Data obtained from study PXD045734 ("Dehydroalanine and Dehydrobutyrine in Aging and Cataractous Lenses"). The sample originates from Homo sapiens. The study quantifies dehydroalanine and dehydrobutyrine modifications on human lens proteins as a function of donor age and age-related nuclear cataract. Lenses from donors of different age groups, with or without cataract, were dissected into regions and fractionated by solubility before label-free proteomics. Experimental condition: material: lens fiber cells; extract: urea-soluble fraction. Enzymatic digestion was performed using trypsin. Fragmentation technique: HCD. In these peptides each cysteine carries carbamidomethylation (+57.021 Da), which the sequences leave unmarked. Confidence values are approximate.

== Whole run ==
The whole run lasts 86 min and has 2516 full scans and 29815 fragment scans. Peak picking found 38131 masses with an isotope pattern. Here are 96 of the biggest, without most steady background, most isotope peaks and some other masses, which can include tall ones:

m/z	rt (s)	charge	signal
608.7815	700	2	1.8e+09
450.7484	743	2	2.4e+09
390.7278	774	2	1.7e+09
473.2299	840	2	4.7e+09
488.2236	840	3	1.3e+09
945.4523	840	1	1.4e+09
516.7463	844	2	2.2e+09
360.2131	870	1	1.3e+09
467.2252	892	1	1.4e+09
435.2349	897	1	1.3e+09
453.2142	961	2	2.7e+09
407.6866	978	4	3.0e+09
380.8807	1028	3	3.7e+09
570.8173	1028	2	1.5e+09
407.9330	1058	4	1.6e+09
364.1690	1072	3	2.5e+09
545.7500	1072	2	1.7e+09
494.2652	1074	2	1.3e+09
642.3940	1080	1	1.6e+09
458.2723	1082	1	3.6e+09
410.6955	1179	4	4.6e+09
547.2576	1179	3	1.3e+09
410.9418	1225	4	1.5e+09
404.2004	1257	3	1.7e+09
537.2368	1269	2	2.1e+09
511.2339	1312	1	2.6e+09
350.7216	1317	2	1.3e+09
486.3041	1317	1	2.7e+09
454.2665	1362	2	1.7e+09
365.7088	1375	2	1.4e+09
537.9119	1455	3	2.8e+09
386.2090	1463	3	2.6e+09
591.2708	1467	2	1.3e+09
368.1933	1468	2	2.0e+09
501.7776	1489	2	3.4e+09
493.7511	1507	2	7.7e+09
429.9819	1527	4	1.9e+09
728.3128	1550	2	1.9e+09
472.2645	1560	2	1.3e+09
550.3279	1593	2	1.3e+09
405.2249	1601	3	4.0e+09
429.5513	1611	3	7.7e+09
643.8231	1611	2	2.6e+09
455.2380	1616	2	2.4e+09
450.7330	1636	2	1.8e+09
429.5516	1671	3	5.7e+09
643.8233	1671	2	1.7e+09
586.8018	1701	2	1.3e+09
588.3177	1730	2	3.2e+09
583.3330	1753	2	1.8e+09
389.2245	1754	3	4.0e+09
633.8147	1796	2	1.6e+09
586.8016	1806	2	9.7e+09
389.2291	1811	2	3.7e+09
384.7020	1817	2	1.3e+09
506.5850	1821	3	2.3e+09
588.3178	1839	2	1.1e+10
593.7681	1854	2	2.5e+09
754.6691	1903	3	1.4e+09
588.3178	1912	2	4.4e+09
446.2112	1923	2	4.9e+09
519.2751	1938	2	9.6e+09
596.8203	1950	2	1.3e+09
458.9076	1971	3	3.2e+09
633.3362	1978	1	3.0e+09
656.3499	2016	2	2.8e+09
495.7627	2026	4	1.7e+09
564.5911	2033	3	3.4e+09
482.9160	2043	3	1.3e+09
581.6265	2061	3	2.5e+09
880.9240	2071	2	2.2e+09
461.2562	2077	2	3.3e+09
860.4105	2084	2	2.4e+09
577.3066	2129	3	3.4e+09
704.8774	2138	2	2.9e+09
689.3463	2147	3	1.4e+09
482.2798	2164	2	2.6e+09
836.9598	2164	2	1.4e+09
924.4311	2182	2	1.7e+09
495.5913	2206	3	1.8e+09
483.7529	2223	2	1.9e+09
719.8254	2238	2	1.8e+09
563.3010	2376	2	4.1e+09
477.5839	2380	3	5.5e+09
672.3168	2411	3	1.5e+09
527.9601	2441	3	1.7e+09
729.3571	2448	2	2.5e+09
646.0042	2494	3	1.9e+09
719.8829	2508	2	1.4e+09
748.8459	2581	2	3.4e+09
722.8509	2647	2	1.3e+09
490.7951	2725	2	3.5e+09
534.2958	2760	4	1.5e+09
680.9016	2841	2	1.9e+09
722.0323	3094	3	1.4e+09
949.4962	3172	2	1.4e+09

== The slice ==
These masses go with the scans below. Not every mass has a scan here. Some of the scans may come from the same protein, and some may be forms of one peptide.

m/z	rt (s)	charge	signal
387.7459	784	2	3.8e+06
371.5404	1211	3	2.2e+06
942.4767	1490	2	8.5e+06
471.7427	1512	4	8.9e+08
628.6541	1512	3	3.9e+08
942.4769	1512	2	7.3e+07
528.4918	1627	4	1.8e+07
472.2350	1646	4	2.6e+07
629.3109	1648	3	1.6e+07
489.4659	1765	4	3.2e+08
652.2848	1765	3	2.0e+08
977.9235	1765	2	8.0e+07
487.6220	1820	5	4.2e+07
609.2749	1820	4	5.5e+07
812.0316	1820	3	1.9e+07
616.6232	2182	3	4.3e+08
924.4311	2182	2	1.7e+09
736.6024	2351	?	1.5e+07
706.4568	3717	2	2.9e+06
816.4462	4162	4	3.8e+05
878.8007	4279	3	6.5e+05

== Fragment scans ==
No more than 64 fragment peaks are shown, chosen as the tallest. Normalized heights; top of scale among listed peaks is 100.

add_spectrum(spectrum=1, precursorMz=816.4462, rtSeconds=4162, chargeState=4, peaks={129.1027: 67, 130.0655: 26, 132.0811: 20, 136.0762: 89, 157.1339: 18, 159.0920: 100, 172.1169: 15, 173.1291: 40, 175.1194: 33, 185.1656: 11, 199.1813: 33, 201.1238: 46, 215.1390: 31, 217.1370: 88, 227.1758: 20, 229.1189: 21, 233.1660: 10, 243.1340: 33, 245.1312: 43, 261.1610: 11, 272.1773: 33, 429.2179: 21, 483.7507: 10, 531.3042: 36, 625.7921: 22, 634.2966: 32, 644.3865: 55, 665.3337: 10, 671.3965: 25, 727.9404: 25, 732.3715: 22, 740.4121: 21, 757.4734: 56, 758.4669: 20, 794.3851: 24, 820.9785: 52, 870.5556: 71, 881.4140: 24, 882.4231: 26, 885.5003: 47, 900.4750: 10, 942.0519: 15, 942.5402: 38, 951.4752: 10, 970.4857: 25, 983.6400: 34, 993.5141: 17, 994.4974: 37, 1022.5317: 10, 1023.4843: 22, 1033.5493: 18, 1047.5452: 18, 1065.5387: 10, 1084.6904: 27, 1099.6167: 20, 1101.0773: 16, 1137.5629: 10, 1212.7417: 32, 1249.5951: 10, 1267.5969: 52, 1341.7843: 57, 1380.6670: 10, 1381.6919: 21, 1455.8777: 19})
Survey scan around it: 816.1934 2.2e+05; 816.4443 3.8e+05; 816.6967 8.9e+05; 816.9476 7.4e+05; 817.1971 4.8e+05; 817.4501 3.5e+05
Possible identities: {"MIEKYESLASDLLEWIEQTIIILNNRK": "90%"}
Source protein: Spectrin beta chain, non-erythrocytic 1 (SPTBN1, Q01082)
Labelled peaks:
129.1027,y1-H2O
136.0762,imm. Y
159.0920,imm. W
173.1291,SL-CO internal
199.1813,LL-CO internal
201.1238,SL internal
215.1390,TI internal
217.1370,a2
227.1758,LL internal
229.1189,DL internal
243.1340,IE internal
245.1312,b2
429.2179,LEW internal
531.3042,y4
625.7921,b11-NH3²⁺
634.2966,b11²⁺
644.3865,y5
665.3337,b5
671.3965,y11²⁺
727.9404,y12²⁺
757.4734,y6
794.3851,b6
820.9785,y13²⁺
870.5556,y7
881.4140,b7
882.4231,b7 isotope
885.5003,y14²⁺
942.0519,y15²⁺
983.6400,y8
994.4974,b8
1065.5387,b9
1084.6904,y9
1099.6167,y18²⁺
1212.7417,y10
1249.5951,b11-H2O
1267.5969,b11
1341.7843,y11
1380.6670,b12

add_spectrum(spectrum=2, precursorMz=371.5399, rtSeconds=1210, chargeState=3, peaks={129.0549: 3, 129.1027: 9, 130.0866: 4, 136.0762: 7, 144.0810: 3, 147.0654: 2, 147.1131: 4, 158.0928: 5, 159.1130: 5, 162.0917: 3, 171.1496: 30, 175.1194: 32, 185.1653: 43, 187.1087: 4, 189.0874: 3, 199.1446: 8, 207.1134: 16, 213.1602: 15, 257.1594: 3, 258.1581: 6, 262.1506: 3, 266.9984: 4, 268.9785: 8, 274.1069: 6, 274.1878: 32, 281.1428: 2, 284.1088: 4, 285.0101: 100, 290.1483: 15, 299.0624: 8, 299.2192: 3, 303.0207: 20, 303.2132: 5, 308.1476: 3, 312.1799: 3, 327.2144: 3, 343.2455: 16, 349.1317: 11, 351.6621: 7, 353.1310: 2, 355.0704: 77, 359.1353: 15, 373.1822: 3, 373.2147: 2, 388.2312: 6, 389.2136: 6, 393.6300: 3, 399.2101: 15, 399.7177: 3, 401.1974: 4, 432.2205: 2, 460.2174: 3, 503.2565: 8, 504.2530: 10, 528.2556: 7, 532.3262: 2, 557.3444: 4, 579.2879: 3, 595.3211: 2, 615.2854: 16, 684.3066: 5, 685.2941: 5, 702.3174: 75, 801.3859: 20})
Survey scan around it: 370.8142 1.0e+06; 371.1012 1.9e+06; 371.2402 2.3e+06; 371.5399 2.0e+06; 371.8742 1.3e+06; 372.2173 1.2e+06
Possible identities: {"VIVVSSESHR": "99%"}
Source protein: WW domain-containing oxidoreductase (WWOX, Q9NZC7)
Labelled peaks:
158.0928,y1-NH3
175.1194,y1
185.1653,a2
213.1602,b2
308.1476,y5²⁺
312.1799,y2
351.6621,y6²⁺
399.2101,y3
401.1974,y7²⁺
528.2556,y4
615.2854,y5
684.3066,y6-H2O
685.2941,y6-NH3
702.3174,y6
801.3859,y7

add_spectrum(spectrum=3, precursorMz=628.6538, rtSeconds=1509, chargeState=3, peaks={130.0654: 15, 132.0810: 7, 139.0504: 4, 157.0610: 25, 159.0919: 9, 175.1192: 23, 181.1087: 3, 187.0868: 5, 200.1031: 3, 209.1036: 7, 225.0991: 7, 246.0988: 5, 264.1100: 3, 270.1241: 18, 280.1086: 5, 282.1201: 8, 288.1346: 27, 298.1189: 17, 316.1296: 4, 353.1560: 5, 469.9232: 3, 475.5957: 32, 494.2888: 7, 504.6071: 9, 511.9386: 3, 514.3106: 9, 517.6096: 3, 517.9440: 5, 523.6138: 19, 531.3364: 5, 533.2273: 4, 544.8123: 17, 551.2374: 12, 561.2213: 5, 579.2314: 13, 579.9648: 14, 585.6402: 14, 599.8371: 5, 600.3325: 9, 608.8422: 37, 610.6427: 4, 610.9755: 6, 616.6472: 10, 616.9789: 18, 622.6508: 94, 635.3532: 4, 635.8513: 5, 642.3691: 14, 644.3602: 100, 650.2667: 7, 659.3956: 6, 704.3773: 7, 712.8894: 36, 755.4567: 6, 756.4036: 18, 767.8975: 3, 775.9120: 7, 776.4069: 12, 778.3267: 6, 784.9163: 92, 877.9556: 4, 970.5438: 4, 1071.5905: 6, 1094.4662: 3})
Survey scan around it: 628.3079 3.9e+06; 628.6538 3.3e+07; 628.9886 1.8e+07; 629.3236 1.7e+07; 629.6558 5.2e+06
Possible identities: {"EWGSHAQTSQIQSIRR": "99%"}
Source protein: Beta-crystallin A3 (CRYBA1, P05813)
Labelled peaks:
159.0919,imm. W
175.1192,y1
181.1087,HA-CO internal
200.1031,AQ internal
209.1036,HA internal
225.0991,SH internal
264.1100,GSH-H2O internal
282.1201,GSH internal
288.1346,a2
298.1189,b2-H2O
316.1296,b2
353.1560,GSHA internal
494.2888,y8²⁺
504.6071,y13³⁺
514.3106,y4-NH3
523.6138,y14³⁺
531.3364,y4
544.8123,y9²⁺
579.2314,b5-H2O
585.6402,y15³⁺
599.8371,y10-H2O²⁺
600.3325,y10-NH3²⁺
608.8422,y10²⁺
622.6508,precursor-H2O³⁺
635.3532,y11-H2O²⁺
635.8513,y11-NH3²⁺
642.3691,y5-NH3
644.3602,y11²⁺
650.2667,b6-H2O
659.3956,y5
704.3773,y12-NH3²⁺
712.8894,y12²⁺
755.4567,y6-NH3
756.4036,y13²⁺
775.9120,y14-H2O²⁺
776.4069,y14-NH3²⁺
778.3267,b7-H2O
784.9163,y14²⁺
877.9556,y15²⁺
970.5438,y8-NH3
1071.5905,y9-NH3
1094.4662,b10-H2O

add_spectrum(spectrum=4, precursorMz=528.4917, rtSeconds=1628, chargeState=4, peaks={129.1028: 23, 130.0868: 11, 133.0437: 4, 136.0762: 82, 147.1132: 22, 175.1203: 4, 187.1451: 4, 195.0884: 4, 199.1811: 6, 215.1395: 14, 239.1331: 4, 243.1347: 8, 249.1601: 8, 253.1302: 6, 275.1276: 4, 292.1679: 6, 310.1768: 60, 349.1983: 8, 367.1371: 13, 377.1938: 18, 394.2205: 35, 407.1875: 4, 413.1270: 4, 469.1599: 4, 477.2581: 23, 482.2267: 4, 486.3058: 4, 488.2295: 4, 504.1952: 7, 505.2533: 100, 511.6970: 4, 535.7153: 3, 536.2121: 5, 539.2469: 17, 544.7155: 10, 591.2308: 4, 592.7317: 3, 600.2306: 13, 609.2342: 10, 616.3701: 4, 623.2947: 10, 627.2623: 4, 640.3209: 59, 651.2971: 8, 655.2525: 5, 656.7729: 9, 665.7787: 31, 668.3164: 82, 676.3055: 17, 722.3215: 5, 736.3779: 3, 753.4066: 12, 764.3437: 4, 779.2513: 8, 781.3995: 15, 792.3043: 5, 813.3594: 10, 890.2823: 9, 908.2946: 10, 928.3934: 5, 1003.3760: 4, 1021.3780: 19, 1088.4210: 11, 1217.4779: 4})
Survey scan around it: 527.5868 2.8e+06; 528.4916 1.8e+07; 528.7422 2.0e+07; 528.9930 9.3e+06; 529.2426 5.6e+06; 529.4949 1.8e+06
Possible identities: {"RGYQYILECDHHGGDYK": "99%"}
Source protein: Beta-crystallin A3 (CRYBA1, P05813)
Labelled peaks:
129.1028,y1-H2O
130.0868,y1-NH3
133.0437,imm. C(cam)
136.0762,imm. Y
147.1132,y1
195.0884,HG internal
215.1395,LE-CO internal
243.1347,LE internal
253.1302,b4²⁺
275.1276,HH internal
292.1679,y2-H2O
310.1768,y2
349.1983,a3
367.1371,HGGD internal
377.1938,b3
407.1875,y7²⁺
413.1270,CDH internal
477.2581,a4
482.2267,y4
488.2295,b4-NH3
505.2533,b4
535.7153,y9-H2O²⁺
536.2121,y9-H2O²⁺ isotope
539.2469,y5
544.7155,y9²⁺
600.2306,y10-H2O²⁺
609.2342,y10²⁺
640.3209,a5
656.7729,y11-H2O²⁺
665.7787,y11²⁺
668.3164,b5
676.3055,y6
722.3215,y12²⁺
753.4066,a6
781.3995,b6
813.3594,y7
928.3934,y8
1088.4210,y9

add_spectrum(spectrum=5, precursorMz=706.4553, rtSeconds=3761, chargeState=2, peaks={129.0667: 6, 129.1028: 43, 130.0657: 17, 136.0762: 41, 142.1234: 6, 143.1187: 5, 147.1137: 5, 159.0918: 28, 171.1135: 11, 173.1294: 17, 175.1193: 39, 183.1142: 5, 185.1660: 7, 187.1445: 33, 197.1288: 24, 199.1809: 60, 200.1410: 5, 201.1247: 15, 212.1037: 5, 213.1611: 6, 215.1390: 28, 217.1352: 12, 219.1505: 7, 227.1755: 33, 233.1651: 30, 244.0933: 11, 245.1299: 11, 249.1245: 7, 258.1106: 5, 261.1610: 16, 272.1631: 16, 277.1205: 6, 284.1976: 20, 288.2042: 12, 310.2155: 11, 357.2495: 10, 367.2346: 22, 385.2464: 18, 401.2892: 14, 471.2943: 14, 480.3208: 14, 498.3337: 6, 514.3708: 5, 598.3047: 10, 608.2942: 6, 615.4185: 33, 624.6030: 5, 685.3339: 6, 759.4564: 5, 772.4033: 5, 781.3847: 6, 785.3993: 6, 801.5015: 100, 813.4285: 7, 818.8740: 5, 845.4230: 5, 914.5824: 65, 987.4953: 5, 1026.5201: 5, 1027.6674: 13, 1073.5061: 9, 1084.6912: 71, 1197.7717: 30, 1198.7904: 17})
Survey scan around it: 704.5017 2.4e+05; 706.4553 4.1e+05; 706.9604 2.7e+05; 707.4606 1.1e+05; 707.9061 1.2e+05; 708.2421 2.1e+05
Possible identities: {"LTLGLIWTIILR": "99%"}
Source protein: Spectrin beta chain, non-erythrocytic 1 (SPTBN1, Q01082)
Labelled peaks:
143.1187,LG-CO internal
159.0918,imm. W
171.1135,LG internal
175.1193,y1
187.1445,a2
197.1288,b2-H2O
199.1809,LI-CO internal
215.1390,b2
227.1755,LI internal
272.1631,TLG internal
284.1976,LGL internal
288.2042,y2
310.2155,b3-H2O
357.2495,a4
367.2346,b4-H2O
385.2464,b4
401.2892,y3
480.3208,b5-H2O
498.3337,b5
514.3708,y4
615.4185,y5
801.5015,y6
914.5824,y7
1027.6674,y8
1084.6912,y9
1197.7717,y10

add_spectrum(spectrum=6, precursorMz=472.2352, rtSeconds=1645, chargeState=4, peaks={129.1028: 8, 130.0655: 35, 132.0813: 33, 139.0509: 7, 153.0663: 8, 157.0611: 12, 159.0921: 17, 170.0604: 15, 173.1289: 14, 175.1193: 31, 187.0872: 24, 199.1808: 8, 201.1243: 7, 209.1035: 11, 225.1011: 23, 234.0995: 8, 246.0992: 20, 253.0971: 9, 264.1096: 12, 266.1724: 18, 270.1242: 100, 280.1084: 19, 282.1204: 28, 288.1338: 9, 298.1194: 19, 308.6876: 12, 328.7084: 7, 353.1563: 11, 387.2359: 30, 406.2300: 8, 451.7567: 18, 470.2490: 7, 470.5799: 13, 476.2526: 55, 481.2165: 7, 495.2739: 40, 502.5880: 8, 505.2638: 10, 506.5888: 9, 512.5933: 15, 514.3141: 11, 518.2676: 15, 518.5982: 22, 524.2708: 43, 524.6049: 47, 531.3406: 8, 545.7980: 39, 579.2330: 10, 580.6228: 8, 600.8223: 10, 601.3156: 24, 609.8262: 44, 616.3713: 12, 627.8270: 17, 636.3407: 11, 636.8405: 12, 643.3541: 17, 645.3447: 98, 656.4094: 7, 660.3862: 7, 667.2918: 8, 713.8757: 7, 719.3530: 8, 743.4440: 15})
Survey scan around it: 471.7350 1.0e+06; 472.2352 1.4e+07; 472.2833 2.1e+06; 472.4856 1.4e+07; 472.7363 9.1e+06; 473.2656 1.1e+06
Relative to scan 3, this peptide measures about 1.97 Da heavier. Recurring here: that scan's y1 and y4. Shifted by that mass, divided by the ion's charge: that scan's y8²⁺ to 495.2739, y9²⁺ to 545.7980, y10²⁺ to 609.8262, y11²⁺ to 645.3447, y12²⁺ to 713.8757.
Possible identities: {"EWGSHAQTSQ[+0.9840]IQ[+0.9840]SIRR": "99%"}
Source protein: Beta-crystallin A3 (CRYBA1, P05813)
Labelled peaks:
159.0921,imm. W
173.1289,SI-CO internal
175.1193,y1
201.1243,SI internal
209.1035,HA internal
225.1011,SH internal
264.1096,GSH-H2O internal
266.1724,y4²⁺
282.1204,GSH internal
288.1338,a2
298.1194,b2-H2O
353.1563,GSHA internal
387.2359,y6²⁺
451.7567,y7²⁺
476.2526,y12³⁺
495.2739,y8²⁺
505.2638,y13³⁺
514.3141,y4-NH3
524.2708,y14³⁺
524.6049,y14³⁺ isotope
531.3406,y4
545.7980,y9²⁺
579.2330,b5-H2O
600.8223,y10-H2O²⁺
601.3156,y10-NH3²⁺
609.8262,y10²⁺
636.3407,y11-H2O²⁺
636.8405,y11-H2O²⁺ isotope
643.3541,y5-NH3
645.3447,y11²⁺
660.3862,y5
713.8757,y12²⁺

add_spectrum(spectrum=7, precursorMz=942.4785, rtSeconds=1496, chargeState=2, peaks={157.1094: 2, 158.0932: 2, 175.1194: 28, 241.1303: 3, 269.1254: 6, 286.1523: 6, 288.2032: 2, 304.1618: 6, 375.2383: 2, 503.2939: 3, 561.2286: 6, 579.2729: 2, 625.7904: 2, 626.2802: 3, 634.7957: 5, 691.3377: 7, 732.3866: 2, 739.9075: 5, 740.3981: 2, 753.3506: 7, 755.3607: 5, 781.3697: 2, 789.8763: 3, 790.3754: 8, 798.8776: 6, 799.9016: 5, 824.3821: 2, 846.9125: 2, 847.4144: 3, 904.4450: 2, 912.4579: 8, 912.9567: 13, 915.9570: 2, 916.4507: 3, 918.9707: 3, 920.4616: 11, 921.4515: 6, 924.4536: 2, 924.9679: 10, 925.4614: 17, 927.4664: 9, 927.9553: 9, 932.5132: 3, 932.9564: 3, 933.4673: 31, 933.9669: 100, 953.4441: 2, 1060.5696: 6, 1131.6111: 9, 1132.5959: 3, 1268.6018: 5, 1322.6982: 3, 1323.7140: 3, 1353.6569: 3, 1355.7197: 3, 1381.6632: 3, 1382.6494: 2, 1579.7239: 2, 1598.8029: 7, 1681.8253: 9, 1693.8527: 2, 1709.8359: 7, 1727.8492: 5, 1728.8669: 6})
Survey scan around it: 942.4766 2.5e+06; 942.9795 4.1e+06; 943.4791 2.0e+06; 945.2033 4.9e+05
Possible identities: {"REWGSHAQTSQIQSIR": "99%"}
Source protein: Beta-crystallin A3 (CRYBA1, P05813)
Labelled peaks:
157.1094,y1-H2O
158.0932,y1-NH3
175.1194,y1
269.1254,b2-NH3
286.1523,b2
288.2032,y2
375.2383,y3
503.2939,y4
625.7904,b11-H2O²⁺
626.2802,b11-NH3²⁺
634.7957,b11²⁺
691.3377,b12²⁺
753.3506,b6
755.3607,b13²⁺
789.8763,b14-H2O²⁺
790.3754,b14-NH3²⁺
798.8776,b14²⁺
799.9016,y14²⁺
824.3821,b7
846.9125,b15-NH3²⁺
847.4144,b15-NH3²⁺ isotope
932.5132,y8
933.4673,precursor-H2O²⁺
933.9669,precursor-NH3²⁺
1060.5696,y9
1131.6111,y10
1268.6018,b11
1355.7197,y12
1381.6632,b12
1579.7239,b14-NH3
1598.8029,y14
1709.8359,b15
1727.8492,y15
1728.8669,y15 isotope

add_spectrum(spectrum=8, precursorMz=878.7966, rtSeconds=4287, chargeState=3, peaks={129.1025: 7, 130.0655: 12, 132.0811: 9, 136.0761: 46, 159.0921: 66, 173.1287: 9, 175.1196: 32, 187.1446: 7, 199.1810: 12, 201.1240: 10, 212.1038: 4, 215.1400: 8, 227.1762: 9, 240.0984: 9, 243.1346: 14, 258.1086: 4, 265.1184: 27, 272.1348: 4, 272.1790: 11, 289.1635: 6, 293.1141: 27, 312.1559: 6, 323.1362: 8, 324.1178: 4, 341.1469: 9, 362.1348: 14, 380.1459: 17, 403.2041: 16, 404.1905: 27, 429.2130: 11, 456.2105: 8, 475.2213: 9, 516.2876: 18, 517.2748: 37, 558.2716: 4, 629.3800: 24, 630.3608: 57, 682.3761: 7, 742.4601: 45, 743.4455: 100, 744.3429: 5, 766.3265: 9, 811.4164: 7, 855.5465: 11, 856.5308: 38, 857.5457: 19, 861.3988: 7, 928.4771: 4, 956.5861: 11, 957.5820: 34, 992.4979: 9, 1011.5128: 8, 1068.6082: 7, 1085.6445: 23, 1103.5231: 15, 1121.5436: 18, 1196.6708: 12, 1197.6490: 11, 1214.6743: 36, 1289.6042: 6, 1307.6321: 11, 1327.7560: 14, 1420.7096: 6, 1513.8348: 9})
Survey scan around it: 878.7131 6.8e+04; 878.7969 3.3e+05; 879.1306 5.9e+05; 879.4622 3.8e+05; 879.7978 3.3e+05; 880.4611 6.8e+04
Possible identities: {"YESLASDLLEWIEQTIIILN[+0.9840]NR": "80%", "YESLASDLLEWIEQTIIILNN[+0.9840]R": "15%"}
The site of the modification is ambiguous.
Source protein: Spectrin beta chain, non-erythrocytic 1 (SPTBN1, Q01082)
Labelled peaks (top candidate):
136.0761,imm. Y
159.0921,imm. W
173.1287,SL-CO internal
175.1196,y1
187.1446,TI-CO internal
199.1810,LL-CO internal
201.1240,SL internal
215.1400,TI internal
227.1762,LL internal
240.0984,EQ-H2O internal
243.1346,LE internal
258.1086,EQ internal
265.1184,a2
272.1348,y2-NH3
289.1635,y2
293.1141,b2
362.1348,b3-H2O
380.1459,b3
404.1905,y3
429.2130,LEW internal
475.2213,b4-H2O
517.2748,y4
630.3608,y5
743.4455,y6
766.3265,b7
856.5308,y7
861.3988,b8-H2O
957.5820,y8
992.4979,b9
1068.6082,y9-NH3
1085.6445,y9
1103.5231,b10-H2O
1121.5436,b10
1196.6708,y10-H2O
1197.6490,y10-NH3
1214.6743,y10
1289.6042,b11-H2O
1307.6321,b11
1327.7560,y11
1420.7096,b12
1513.8348,y12

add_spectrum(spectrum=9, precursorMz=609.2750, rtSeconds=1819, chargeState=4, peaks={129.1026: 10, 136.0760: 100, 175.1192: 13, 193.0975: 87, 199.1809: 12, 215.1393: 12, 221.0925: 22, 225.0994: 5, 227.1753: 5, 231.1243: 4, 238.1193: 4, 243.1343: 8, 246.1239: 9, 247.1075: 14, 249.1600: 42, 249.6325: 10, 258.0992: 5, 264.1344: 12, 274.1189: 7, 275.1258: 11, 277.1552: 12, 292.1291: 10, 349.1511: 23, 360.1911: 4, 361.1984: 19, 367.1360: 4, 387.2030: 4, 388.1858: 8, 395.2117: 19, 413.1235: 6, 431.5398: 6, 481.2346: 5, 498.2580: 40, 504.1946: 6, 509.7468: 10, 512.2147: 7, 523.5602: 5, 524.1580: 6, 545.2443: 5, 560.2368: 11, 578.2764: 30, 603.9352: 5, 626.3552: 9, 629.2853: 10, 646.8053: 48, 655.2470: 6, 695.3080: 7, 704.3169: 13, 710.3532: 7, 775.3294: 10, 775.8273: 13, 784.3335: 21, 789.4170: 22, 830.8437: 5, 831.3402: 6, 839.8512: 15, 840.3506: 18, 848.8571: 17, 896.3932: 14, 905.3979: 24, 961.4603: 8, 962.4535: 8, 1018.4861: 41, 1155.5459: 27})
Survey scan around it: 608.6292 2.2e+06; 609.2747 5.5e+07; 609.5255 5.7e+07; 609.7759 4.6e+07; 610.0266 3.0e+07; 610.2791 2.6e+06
Possible identities: {"GYQYILECDHHGGDYKHWR": "99%"}
Source protein: Beta-crystallin A3 (CRYBA1, P05813)
Labelled peaks:
136.0760,imm. Y
175.1192,y1
193.0975,a2
199.1809,IL-CO internal
215.1393,LE-CO internal
221.0925,b2
227.1753,IL internal
243.1343,LE internal
249.1600,YI-CO internal
249.6325,y3²⁺
264.1344,YQ-CO internal
275.1258,HH internal
277.1552,YI internal
292.1291,YQ internal
349.1511,b3
361.1984,y2
367.1360,HGGD internal
395.2117,y5²⁺
413.1235,CDH internal
431.5398,y10³⁺
481.2346,y7²⁺
498.2580,y3
509.7468,y8²⁺
512.2147,b4
578.2764,y9²⁺
603.9352,y14³⁺
626.3552,y4
646.8053,y10²⁺
695.3080,y11-H2O²⁺
704.3169,y11²⁺
775.3294,y12-H2O²⁺
775.8273,y12-NH3²⁺
784.3335,y12²⁺
789.4170,y5
839.8512,y13-H2O²⁺
840.3506,y13-NH3²⁺
848.8571,y13²⁺
896.3932,y14-H2O²⁺
905.3979,y14²⁺
961.4603,y7
1018.4861,y8
1155.5459,y9

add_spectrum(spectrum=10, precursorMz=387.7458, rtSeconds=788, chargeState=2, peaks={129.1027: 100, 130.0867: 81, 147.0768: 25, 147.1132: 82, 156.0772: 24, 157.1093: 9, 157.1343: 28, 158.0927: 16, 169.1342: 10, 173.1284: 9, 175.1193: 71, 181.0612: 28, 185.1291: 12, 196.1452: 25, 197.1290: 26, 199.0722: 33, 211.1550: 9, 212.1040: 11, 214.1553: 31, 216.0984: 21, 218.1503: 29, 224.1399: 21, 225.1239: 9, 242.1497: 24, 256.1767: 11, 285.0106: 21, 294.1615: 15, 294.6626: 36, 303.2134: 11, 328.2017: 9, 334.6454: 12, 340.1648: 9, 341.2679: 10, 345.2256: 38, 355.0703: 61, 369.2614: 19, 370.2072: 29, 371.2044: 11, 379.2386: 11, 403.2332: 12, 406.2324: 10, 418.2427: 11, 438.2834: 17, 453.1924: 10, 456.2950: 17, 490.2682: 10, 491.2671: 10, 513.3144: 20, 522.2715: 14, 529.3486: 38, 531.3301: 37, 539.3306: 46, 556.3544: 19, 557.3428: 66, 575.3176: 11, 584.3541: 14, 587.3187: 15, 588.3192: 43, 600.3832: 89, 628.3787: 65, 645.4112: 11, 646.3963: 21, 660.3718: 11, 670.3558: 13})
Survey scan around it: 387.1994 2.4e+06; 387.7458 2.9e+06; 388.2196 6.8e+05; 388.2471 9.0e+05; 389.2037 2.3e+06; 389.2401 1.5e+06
Possible identities: {"RVISTAK": "98%"}
Source protein: 2-iminobutanoate/2-iminopropanoate deaminase (RIDA, P52758)
Labelled peaks:
129.1027,y1-H2O
130.0867,y1-NH3
147.1132,y1
218.1503,y2
256.1767,b2
341.2679,a3
369.2614,b3
406.2324,y4
438.2834,b4-H2O
456.2950,b4
529.3486,a5
539.3306,b5-H2O
557.3428,b5
600.3832,a6
628.3787,b6

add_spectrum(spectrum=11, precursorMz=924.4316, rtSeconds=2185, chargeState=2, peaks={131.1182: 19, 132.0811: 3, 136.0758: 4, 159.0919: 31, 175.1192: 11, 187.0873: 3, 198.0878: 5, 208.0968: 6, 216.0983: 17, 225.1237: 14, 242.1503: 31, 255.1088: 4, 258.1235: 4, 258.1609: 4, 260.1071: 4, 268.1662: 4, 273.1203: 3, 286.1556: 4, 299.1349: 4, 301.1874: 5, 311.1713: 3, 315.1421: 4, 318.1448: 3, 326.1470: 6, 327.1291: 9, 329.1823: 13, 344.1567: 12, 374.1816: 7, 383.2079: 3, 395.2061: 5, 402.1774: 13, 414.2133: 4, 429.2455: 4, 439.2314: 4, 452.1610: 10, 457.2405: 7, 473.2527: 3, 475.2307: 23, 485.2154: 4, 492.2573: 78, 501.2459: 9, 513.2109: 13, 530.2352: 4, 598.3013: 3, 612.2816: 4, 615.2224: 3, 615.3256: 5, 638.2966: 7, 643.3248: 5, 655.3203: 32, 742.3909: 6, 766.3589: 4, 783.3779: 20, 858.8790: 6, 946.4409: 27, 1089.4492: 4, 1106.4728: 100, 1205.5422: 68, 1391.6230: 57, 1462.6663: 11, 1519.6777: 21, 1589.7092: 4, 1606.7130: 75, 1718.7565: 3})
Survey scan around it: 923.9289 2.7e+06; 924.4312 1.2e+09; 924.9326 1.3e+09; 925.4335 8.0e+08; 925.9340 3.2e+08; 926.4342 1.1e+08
Possible identities: {"IQSGAWVCYQYPGYR": "99%"}
Source protein: Beta-crystallin A3 (CRYBA1, P05813)
Labelled peaks:
136.0758,imm. Y
159.0919,imm. W
175.1192,y1
198.0878,QS-H2O internal
216.0983,QS internal
225.1237,b2-NH3
242.1503,b2
255.1088,QSG-H2O internal
258.1235,AW internal
258.1609,WV-CO internal
260.1071,VC internal
273.1203,QSG internal
286.1556,WV internal
301.1874,a3
311.1713,b3-H2O
318.1448,YPG internal
329.1823,b3
344.1567,QSGA internal
395.2061,y3
402.1774,SGAW internal
414.2133,GAWV internal
429.2455,a5
439.2314,b5-H2O
452.1610,CYQ internal
457.2405,b5
475.2307,y4-NH3
492.2573,y4
615.2224,CYQY internal
615.3256,a6
638.2966,y5-NH3
643.3248,b6
655.3203,y5
742.3909,b7
766.3589,y6-NH3
783.3779,y6
858.8790,y14-H2O²⁺
946.4409,y7
1089.4492,y8-NH3
1106.4728,y8
1205.5422,y9
1391.6230,y10
1462.6663,y11
1519.6777,y12
1606.7130,y13

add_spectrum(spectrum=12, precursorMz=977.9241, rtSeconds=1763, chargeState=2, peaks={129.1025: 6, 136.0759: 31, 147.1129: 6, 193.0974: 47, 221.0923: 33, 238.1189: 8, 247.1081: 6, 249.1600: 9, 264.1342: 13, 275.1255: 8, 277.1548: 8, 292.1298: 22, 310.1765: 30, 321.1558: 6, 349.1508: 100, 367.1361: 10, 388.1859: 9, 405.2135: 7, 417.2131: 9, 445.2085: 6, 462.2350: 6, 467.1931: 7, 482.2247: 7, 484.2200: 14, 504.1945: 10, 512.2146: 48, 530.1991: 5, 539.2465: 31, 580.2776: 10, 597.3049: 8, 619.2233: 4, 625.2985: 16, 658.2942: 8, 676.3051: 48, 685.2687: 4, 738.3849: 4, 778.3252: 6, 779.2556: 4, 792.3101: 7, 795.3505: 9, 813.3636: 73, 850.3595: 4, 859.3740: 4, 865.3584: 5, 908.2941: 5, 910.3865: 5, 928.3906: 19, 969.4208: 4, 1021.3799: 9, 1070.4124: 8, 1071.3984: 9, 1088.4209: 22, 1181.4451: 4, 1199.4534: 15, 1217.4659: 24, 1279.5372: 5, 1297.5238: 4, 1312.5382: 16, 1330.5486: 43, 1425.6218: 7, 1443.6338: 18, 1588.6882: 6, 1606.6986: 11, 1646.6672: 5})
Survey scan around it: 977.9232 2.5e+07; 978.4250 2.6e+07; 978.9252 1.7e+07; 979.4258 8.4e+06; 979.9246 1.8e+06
Against scan 4, the neutral mass is about 156.10 Da lighter. Shared peaks include scan 4's y1, y2, y4, y5, y6, y7, y8 and y9. Moved by the same mass: that scan's b3 to 221.0923 (b2 here), b4 to 349.1508 (b3 here), b5 to 512.2146 (b4 here), b6 to 625.2985 (b5 here).
Possible identities: {"GYQYILECDHHGGDYK": "99%"}
Source protein: Beta-crystallin A3 (CRYBA1, P05813)
Labelled peaks:
129.1025,y1-H2O
136.0759,imm. Y
147.1129,y1
193.0974,a2
221.0923,b2
249.1600,YI-CO internal
264.1342,YQ-CO internal
275.1255,HH internal
277.1548,YI internal
292.1298,YQ internal
310.1765,y2
321.1558,a3
349.1508,b3
367.1361,HGGD internal
405.2135,QYI internal
482.2247,y4
484.2200,a4
512.2146,b4
539.2465,y5
597.3049,a5
625.2985,b5
658.2942,y6-H2O
676.3051,y6
738.3849,b6
795.3505,y7-H2O
813.3636,y7
859.3740,y14-NH3²⁺
910.3865,y8-H2O
928.3906,y8
1070.4124,y9-H2O
1071.3984,y9-NH3
1088.4209,y9
1199.4534,y10-H2O
1217.4659,y10
1279.5372,b10
1312.5382,y11-H2O
1330.5486,y11
1425.6218,y12-H2O
1443.6338,y12
1588.6882,y13-H2O
1606.6986,y13

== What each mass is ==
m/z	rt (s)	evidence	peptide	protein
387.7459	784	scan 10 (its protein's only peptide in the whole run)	RVISTAK	RIDA (rests on one peptide)
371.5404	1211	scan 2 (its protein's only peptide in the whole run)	VIVVSSESHR	WWOX (rests on one peptide)
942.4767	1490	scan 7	REWGSHAQTSQIQSIR	CRYBA1
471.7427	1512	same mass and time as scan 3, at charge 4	EWGSHAQTSQIQSIRR	CRYBA1
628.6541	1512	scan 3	EWGSHAQTSQIQSIRR	CRYBA1
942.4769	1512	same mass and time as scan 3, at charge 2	EWGSHAQTSQIQSIRR	CRYBA1
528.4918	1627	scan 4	RGYQYILECDHHGGDYK	CRYBA1
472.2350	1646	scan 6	EWGSHAQTSQ[+0.9840]IQ[+0.9840]SIRR	CRYBA1
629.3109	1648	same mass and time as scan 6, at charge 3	EWGSHAQTSQ[+0.9840]IQ[+0.9840]SIRR	CRYBA1
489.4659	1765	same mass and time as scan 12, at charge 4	GYQYILECDHHGGDYK	CRYBA1
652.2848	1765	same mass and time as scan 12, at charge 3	GYQYILECDHHGGDYK	CRYBA1
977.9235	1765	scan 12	GYQYILECDHHGGDYK	CRYBA1
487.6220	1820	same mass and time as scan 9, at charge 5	GYQYILECDHHGGDYKHWR	CRYBA1
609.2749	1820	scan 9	GYQYILECDHHGGDYKHWR	CRYBA1
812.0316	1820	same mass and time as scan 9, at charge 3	GYQYILECDHHGGDYKHWR	CRYBA1
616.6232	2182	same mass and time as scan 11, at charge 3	IQSGAWVCYQYPGYR	CRYBA1
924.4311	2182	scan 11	IQSGAWVCYQYPGYR	CRYBA1
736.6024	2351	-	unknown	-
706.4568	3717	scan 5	LTLGLIWTIILR	SPTBN1
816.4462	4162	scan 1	MIEKYESLASDLLEWIEQTIIILNNRK	SPTBN1
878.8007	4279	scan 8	YESLASDLLEWIEQTIIILN[+0.9840]NR (site uncertain)	SPTBN1

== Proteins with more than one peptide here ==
- Scans 1, 5 and 8: 3 peptides of Spectrin beta chain, non-erythrocytic 1 (SPTBN1, Q01082). These scans cover residues 145-156 and 303-329 of its 2364 residues.
- Scans 3, 4, 6, 7, 9, 11 and 12: 6 peptides of Beta-crystallin A3 (CRYBA1, P05813). These scans cover residues 163-212 of its 215 residues.